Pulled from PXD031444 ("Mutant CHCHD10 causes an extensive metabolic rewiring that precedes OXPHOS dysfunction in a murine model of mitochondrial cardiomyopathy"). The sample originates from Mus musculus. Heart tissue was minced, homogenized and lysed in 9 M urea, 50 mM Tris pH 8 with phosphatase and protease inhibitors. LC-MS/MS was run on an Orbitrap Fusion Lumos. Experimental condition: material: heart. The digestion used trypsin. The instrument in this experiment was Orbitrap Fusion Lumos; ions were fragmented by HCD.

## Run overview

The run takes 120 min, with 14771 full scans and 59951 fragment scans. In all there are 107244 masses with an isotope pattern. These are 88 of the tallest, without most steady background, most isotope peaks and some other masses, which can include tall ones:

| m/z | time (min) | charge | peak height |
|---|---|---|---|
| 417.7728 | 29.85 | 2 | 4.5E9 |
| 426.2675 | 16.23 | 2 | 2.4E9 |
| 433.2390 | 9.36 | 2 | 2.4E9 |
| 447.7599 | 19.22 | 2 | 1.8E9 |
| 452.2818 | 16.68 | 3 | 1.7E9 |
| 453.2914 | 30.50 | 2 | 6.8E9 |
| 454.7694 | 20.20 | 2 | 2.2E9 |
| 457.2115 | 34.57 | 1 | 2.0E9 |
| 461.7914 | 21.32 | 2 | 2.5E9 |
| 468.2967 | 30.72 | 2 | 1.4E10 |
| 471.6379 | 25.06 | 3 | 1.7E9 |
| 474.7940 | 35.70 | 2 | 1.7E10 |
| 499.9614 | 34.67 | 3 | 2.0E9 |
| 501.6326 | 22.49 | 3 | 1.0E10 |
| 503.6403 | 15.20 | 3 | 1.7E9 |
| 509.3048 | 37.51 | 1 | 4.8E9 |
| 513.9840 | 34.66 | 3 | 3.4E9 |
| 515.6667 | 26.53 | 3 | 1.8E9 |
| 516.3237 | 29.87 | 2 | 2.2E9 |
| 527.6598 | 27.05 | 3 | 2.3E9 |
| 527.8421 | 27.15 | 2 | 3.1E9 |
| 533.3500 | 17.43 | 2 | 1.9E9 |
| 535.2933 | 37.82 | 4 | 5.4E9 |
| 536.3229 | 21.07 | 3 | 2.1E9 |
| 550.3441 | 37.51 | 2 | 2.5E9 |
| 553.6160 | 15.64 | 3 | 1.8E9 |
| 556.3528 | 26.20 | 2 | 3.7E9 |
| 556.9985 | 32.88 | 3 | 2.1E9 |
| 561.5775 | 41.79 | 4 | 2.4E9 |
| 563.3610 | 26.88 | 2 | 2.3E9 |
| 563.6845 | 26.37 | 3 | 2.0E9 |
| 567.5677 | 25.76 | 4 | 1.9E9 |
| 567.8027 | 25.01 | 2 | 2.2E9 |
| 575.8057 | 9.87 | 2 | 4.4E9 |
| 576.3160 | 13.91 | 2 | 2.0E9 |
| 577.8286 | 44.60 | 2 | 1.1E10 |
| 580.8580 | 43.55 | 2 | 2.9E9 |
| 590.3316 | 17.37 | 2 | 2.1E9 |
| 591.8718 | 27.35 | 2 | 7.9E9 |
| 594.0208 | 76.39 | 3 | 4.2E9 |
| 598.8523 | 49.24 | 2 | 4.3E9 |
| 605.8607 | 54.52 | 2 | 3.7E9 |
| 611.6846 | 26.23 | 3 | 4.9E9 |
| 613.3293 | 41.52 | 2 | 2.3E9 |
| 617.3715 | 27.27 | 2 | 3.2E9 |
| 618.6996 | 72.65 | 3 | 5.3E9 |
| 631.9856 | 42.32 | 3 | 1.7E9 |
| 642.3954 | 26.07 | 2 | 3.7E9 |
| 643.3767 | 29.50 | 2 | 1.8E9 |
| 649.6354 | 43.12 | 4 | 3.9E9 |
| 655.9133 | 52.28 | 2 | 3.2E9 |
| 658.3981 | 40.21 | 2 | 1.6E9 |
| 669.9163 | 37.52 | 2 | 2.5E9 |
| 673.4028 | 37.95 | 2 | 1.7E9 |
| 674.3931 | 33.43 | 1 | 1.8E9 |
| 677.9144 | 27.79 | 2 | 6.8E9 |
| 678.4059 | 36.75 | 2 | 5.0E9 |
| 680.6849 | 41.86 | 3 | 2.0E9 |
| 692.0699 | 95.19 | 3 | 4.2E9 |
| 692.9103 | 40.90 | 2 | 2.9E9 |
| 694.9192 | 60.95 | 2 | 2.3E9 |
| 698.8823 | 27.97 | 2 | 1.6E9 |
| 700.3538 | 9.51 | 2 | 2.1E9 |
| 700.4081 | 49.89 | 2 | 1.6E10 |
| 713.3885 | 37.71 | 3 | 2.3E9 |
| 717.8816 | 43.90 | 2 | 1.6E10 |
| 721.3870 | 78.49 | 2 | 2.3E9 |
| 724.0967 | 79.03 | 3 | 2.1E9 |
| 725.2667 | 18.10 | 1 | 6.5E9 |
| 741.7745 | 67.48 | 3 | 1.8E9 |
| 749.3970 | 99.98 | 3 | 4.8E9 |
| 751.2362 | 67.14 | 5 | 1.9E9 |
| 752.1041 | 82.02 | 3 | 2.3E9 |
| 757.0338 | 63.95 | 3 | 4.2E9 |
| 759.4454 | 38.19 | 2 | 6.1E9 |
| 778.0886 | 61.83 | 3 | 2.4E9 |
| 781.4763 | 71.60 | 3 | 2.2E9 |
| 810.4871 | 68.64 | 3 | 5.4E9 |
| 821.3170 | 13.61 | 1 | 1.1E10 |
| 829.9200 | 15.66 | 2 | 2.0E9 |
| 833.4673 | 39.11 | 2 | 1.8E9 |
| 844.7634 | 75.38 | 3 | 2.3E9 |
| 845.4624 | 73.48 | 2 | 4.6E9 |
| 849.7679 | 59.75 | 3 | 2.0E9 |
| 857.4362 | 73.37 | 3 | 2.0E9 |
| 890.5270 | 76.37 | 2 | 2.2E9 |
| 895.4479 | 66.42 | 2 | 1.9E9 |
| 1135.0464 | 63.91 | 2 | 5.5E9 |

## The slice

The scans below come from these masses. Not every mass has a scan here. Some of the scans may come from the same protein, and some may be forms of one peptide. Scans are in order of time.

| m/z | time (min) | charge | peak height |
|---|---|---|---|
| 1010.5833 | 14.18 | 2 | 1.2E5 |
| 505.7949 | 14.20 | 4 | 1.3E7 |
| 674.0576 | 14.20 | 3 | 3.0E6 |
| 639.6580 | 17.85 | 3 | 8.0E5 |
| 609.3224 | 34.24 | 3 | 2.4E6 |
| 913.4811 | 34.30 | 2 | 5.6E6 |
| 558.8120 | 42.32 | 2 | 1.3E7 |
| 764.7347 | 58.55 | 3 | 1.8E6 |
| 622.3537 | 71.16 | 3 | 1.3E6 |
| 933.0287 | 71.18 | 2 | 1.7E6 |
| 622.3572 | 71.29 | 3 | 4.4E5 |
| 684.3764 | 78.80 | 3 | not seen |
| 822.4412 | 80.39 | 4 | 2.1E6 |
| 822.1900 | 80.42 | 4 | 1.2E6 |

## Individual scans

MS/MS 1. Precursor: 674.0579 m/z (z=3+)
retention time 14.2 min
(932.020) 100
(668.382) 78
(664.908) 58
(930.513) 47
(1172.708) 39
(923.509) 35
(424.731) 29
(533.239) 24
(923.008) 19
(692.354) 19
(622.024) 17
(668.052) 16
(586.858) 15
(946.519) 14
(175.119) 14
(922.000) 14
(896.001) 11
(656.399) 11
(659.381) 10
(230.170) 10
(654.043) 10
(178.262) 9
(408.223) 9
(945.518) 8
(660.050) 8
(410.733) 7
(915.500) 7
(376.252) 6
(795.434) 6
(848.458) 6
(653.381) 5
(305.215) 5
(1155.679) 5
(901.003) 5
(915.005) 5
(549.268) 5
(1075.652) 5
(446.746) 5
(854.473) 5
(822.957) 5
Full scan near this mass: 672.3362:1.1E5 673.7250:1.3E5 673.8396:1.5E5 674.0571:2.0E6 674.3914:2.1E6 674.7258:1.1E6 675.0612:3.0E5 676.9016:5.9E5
Peptide candidates: {"[+304.2071]-ASNDRPPGTGGVK[+304.2071]R": "very likely"}
Annotation: 668.382 (p-NH3+++); 664.908 (y10++); 1172.708 (y9); 424.731 (b5++); 692.354 (b4); 668.052 (p-H2O+++); 586.858 (y9++); 175.119 (y1); 656.399 (y10-NH3++); 915.500 (b13-NH3++ isotope); 376.252 (b1); 848.458 (b5); 305.215 (tag ion); 1155.679 (y9-NH3); 915.005 (b13-NH3++); 1075.652 (y8); 822.957 (y13++)

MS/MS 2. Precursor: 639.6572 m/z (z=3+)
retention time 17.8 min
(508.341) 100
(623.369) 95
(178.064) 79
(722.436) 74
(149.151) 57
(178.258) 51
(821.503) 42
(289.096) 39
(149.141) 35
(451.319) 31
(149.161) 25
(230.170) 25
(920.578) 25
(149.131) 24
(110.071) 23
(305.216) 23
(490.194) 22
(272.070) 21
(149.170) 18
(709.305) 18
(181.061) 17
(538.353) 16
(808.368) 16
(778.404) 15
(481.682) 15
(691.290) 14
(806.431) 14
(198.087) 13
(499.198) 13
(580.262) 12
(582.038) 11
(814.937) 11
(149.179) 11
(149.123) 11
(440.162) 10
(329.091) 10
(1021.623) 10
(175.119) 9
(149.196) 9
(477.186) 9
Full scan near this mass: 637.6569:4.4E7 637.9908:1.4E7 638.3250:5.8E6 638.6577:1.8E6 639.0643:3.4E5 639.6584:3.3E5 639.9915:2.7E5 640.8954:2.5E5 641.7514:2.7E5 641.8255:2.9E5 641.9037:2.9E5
Peptide candidates: {"C[+57.0215]QGGNNAGHTVVVDGK[+304.2071]": "near certain"}
Annotation: 508.341 (y2); 623.369 (y3); 722.436 (y4); 821.503 (y5); 289.096 (b2); 451.319 (y1); 920.578 (y6); 110.071 (imm. H); 305.216 (tag ion); 490.194 (b10-H2O++); 272.070 (b2-NH3); 806.431 (y14-NH3++); 499.198 (b10++); 814.937 (y14++); 440.162 (b9-NH3++); 329.091 (b3-NH3); 1021.623 (y7)

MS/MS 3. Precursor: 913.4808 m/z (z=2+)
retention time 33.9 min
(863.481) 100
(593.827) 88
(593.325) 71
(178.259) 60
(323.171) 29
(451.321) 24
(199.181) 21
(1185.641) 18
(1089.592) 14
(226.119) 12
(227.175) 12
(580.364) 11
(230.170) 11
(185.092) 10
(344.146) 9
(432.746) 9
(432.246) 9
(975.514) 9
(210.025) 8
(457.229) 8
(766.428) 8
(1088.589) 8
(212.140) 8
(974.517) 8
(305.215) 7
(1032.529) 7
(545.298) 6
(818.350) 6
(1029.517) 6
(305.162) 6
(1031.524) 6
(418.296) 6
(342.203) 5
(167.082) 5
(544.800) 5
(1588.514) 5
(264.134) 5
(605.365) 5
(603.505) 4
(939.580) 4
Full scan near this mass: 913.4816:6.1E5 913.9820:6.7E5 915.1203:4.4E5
Peptide candidates: {"ILDDPSPPQPGEEK[+304.2071]": "near certain"}
Annotation: 863.481 (y5); 593.827 (y8++ isotope); 593.325 (y8++); 323.171 (internal PPQ); 451.321 (y1); 199.181 (a2); 1185.641 (y8); 226.119 (internal PQ); 227.175 (b2); 580.364 (y2); 185.092 (internal PS); 344.146 (internal LDD); 975.514 (y6-NH3 isotope); 457.229 (b4); 766.428 (y4); 1088.589 (y7); 974.517 (y6-NH3); 305.215 (tag ion); 545.298 (y7++ isotope); 342.203 (b3); 167.082 (internal PS-H2O); 544.800 (y7++)

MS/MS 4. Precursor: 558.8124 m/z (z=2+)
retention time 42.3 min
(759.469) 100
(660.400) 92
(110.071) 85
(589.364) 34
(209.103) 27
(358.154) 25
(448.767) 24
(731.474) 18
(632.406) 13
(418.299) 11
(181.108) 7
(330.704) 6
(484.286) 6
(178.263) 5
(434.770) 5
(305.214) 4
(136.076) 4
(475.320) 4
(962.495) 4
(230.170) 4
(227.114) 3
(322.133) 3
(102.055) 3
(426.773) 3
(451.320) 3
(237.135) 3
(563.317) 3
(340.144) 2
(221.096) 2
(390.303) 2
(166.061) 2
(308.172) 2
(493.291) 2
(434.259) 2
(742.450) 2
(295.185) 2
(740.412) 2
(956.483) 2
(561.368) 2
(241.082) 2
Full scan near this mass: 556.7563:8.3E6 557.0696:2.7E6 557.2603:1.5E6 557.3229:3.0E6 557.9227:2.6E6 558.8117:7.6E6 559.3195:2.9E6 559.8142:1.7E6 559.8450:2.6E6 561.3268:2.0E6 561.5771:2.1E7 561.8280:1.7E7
Peptide candidates: {"[+304.2071]-LGNAVHAM": "near certain"}
Annotation: 759.469 (b5); 660.400 (b4); 110.071 (imm. H); 589.364 (b3); 209.103 (internal HA); 358.154 (y3); 448.767 (b6++); 731.474 (a5); 632.406 (a4); 418.299 (b1); 181.108 (internal HA-CO); 484.286 (b7++); 305.214 (tag ion); 475.320 (b2); 237.135 (internal VH); 340.144 (y3-H2O); 221.096 (y2); 390.303 (a1); 308.172 (internal AVH); 561.368 (a3)

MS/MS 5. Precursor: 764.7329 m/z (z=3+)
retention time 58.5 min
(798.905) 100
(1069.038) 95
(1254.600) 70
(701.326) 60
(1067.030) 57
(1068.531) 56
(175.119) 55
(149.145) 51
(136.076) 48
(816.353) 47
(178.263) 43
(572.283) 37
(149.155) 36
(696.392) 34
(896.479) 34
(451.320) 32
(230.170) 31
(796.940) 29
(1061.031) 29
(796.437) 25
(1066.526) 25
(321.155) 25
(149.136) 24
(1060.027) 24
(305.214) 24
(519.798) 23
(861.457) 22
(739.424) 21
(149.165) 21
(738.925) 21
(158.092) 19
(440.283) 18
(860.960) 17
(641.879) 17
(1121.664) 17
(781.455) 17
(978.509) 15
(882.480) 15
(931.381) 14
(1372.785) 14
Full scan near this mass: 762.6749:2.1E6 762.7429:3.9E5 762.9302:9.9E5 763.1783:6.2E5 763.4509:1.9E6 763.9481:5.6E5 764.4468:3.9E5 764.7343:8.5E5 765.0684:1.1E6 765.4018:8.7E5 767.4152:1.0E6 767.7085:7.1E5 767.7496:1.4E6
Peptide candidates: {"[+304.2071]-YLDSVRPLLDDEAYYR": "near certain"}
Annotation: 798.905 (y13++); 1254.600 (y10); 701.326 (y5); 175.119 (y1); 136.076 (imm. Y); 816.353 (y6); 572.283 (y4); 696.392 (b3); 896.479 (b13++); 796.940 (b11++ isotope); 796.437 (b11++); 321.155 (y2-NH3); 305.214 (tag ion); 519.798 (b6++); 861.457 (b12++ isotope); 739.424 (b10++ isotope); 738.925 (b10++); 158.092 (y1-NH3); 440.283 (a1); 860.960 (b12++); 931.381 (y7)

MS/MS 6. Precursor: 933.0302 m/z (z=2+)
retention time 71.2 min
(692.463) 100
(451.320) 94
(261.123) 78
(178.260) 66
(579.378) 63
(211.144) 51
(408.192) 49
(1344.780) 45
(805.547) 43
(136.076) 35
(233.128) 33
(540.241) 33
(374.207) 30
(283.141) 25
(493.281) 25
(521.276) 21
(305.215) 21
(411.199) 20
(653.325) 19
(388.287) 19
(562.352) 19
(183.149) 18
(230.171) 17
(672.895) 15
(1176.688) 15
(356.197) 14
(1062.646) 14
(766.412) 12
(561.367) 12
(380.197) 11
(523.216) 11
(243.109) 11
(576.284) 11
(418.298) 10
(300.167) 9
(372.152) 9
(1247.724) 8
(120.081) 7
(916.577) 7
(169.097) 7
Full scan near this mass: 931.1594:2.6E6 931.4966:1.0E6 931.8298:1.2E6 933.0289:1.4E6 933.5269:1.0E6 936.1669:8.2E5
Peptide candidates: {"IPYFPANQEILQK[+304.2071]": "near certain"}
Annotation: 692.463 (y3); 451.320 (y1); 261.123 (internal PY); 579.378 (y2); 211.144 (b2); 408.192 (internal PYF); 1344.780 (y9); 805.547 (y4); 136.076 (imm. Y); 233.128 (internal PY-CO); 540.241 (internal PANQE); 374.207 (b3); 283.141 (internal PAN); 493.281 (a4); 521.276 (b4); 305.215 (tag ion); 411.199 (internal PANQ); 653.325 (internal PANQEI); 562.352 (y2-NH3); 183.149 (a2); 672.895 (y9++); 1176.688 (y7); 356.197 (b3-H2O); 1062.646 (y6); 561.367 (y2-H2O); 243.109 (internal NQ); 576.284 (internal PYFPA); 372.152 (internal NQE); 1247.724 (y8); 120.081 (imm. F); 916.577 (y5-H2O); 169.097 (internal PA)

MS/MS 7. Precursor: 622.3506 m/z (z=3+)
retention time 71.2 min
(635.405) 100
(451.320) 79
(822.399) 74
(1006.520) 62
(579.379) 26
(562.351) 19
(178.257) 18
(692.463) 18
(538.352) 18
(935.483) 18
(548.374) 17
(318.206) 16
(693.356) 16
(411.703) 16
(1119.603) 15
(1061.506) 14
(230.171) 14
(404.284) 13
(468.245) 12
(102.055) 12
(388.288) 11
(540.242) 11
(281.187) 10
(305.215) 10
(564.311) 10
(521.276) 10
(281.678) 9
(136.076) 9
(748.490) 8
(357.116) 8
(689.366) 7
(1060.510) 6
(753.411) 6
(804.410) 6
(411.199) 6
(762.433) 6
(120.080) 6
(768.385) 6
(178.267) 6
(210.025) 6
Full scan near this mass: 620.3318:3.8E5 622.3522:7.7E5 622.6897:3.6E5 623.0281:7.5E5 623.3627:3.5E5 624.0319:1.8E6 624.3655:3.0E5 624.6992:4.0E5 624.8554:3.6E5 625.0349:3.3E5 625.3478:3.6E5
Same neutral mass as scan 6, at another charge and at about the same time. The peaks in common include that scan's b4, y1, y2 and y3.
Peptide candidates: {"IPYFPANQEILQK[+304.2071]": "very likely"}
Annotation: 451.320 (y1); 579.379 (y2); 562.351 (y2-NH3); 692.463 (y3); 102.055 (imm. E); 540.242 (internal PANQE); 305.215 (tag ion); 521.276 (b4); 281.678 (y2-NH3++); 136.076 (imm. Y); 689.366 (b6); 1060.510 (b9); 411.199 (internal PANQ); 120.080 (imm. F)

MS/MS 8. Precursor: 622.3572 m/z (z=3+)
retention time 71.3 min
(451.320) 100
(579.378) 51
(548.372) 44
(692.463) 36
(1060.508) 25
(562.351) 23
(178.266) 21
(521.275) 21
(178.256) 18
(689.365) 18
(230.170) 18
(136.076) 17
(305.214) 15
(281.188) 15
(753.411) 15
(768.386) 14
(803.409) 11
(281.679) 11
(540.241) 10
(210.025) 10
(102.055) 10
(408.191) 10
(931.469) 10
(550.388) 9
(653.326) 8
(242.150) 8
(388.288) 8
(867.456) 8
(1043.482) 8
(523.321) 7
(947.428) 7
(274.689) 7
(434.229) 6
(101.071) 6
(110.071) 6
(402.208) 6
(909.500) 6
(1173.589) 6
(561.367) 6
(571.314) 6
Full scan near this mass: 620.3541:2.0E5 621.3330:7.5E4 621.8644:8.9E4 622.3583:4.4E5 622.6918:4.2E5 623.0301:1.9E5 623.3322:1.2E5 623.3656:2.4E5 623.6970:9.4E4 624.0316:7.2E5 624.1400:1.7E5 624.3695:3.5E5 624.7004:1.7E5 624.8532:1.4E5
Same neutral mass as scan 6, in a different charge state and at about the same time. Shared peaks include scan 6's b4, y1, y2 and y3.
Peptide candidates: {"IPYFPANQEILQK[+304.2071]": "near certain"}
Annotation: 451.320 (y1); 579.378 (y2); 692.463 (y3); 1060.508 (b9); 562.351 (y2-NH3); 521.275 (b4); 689.365 (b6); 136.076 (imm. Y); 305.214 (tag ion); 803.409 (b7); 281.679 (y2-NH3++); 540.241 (internal PANQE); 102.055 (imm. E); 408.191 (internal PYF); 931.469 (b8); 653.326 (internal PANQEI); 242.150 (internal LQ); 1043.482 (b9-NH3); 101.071 (imm. Q); 1173.589 (b10); 561.367 (y2-H2O)

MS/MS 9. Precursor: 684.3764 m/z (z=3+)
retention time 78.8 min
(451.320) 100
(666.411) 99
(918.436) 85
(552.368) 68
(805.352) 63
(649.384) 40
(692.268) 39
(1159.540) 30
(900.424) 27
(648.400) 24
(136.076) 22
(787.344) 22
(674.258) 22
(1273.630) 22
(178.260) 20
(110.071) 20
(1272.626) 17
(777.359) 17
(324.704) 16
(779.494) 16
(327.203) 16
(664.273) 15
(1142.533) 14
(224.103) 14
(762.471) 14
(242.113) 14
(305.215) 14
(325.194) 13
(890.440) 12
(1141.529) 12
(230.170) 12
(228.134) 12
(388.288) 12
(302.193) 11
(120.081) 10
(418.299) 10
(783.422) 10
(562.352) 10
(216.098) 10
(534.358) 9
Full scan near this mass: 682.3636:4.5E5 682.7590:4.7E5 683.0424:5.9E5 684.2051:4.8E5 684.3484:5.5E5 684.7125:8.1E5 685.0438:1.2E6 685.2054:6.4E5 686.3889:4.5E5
Peptide candidates: {"EYDFHLLPSGIINTK[+304.2071]": "near certain"}
Annotation: 451.320 (y1); 666.411 (y3); 918.436 (b7); 552.368 (y2); 805.352 (b6); 649.384 (y3-NH3); 692.268 (b5); 1159.540 (b10); 900.424 (b7-H2O); 648.400 (y3-H2O); 136.076 (imm. Y); 787.344 (b6-H2O); 674.258 (b5-H2O); 1273.630 (b11 isotope); 110.071 (imm. H); 1272.626 (b11); 777.359 (a6); 324.704 (y3-H2O++); 779.494 (y4); 664.273 (a5); 1142.533 (b10-H2O isotope); 224.103 (internal PSG-H2O); 762.471 (y4-NH3); 242.113 (internal PSG); 305.215 (tag ion); 325.194 (y3-NH3++); 890.440 (a7); 1141.529 (b10-H2O); 228.134 (internal IN); 120.081 (imm. F); 216.098 (internal NT); 534.358 (y2-H2O)

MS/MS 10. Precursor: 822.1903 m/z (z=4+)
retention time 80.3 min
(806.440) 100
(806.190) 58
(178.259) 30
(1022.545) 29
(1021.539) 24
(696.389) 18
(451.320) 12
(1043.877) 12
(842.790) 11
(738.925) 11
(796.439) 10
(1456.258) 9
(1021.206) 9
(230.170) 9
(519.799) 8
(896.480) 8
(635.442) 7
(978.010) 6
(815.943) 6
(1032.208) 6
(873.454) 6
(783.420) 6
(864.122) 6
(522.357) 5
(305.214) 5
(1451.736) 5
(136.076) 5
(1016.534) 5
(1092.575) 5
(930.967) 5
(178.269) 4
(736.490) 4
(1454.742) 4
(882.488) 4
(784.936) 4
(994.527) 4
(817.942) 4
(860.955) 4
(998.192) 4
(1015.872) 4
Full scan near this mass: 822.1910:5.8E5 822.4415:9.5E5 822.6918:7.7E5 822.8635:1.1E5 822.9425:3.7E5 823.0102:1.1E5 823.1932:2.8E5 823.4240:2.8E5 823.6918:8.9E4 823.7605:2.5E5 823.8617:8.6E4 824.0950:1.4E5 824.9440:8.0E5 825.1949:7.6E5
Compared with scan 5, the neutral mass is about 993.56 Da heavier. Shared peaks include that scan's b3, b6++, b10++, b11++, b12++ and b13++.
Peptide candidates: {"[+304.2071]-YLDSVRPLLDDEAYYRM[+15.9949]ETLAK[+304.2071]": "near certain"}
Annotation: 806.440 (p-CH4SO++++ isotope); 806.190 (p-CH4SO++++); 696.389 (b3); 451.320 (y1); 738.925 (b10++); 796.439 (b11++); 519.799 (b6++); 896.480 (b13++); 635.442 (y3); 978.010 (b14++); 783.420 (b4); 864.122 (y19+++); 522.357 (y2); 305.214 (tag ion); 136.076 (imm. Y); 736.490 (y4); 882.488 (b5); 860.955 (b12++)

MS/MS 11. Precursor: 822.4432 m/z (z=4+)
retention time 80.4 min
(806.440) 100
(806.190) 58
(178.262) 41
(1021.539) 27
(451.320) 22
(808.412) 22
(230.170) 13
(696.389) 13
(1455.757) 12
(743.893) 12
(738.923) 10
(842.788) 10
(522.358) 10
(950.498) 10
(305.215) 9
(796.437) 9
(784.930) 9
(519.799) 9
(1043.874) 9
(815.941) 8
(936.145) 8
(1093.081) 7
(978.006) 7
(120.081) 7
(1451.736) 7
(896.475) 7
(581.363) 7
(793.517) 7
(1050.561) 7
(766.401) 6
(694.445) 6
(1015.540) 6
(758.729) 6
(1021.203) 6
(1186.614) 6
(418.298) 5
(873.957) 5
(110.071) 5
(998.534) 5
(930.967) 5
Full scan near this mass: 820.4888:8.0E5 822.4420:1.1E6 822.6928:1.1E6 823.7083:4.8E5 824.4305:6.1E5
Peptide candidates: {"[+304.2071]-YLDSVRPLLDDEAYYRM[+15.9949]ETLAK[+304.2071] isolated at M+1": "very likely"}
Annotation: 806.440 (p-CH4SO++++ isotope); 806.190 (p-CH4SO++++); 451.320 (y1); 696.389 (b3); 738.923 (b10++); 522.358 (y2); 305.215 (tag ion); 796.437 (b11++); 519.799 (b6++); 978.006 (b14++); 896.475 (b13++); 581.363 (b2); 758.729 (b16+++)

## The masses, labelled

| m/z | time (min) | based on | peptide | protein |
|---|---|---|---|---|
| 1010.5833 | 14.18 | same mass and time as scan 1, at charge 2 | [+304.2071]-ASNDRPPGTGGVK[+304.2071]R | Adss1 |
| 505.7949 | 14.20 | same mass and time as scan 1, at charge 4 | [+304.2071]-ASNDRPPGTGGVK[+304.2071]R | Adss1 |
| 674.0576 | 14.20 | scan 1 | [+304.2071]-ASNDRPPGTGGVK[+304.2071]R | Adss1 |
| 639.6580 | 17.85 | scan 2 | C[+57.0215]QGGNNAGHTVVVDGK[+304.2071] | Adss1 |
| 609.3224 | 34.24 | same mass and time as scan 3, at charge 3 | ILDDPSPPQPGEEK[+304.2071] | Cpt1b |
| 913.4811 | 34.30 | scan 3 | ILDDPSPPQPGEEK[+304.2071] | Cpt1b |
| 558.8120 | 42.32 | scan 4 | [+304.2071]-LGNAVHAM | Cpt1b |
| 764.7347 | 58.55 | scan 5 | [+304.2071]-YLDSVRPLLDDEAYYR | Cpt1b |
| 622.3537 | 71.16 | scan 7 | IPYFPANQEILQK[+304.2071] | Adss1 |
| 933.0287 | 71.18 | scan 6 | IPYFPANQEILQK[+304.2071] | Adss1 |
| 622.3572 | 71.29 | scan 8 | IPYFPANQEILQK[+304.2071] | Adss1 |
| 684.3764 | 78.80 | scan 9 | EYDFHLLPSGIINTK[+304.2071] | Adss1 |
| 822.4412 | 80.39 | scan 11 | [+304.2071]-YLDSVRPLLDDEAYYRM[+15.9949]ETLAK[+304.2071] isolated at M+1 | Cpt1b |
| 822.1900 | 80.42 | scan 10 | [+304.2071]-YLDSVRPLLDDEAYYRM[+15.9949]ETLAK[+304.2071] | Cpt1b |

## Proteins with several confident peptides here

- Scans 1, 2, 6, 7, 8 and 9: 4 peptides of Adenylosuccinate synthetase isozyme 1 (Adss1, P28650). These scans cover residues 6-19, 63-93 and 386-398 of its 457 residues.
- Scans 3, 4, 5, 10 and 11: 4 peptides of Carnitine O-palmitoyltransferase 1, muscle isoform (Cpt1b, Q924X2). These scans cover residues 188-209, 274-281 and 367-380 of its 772 residues.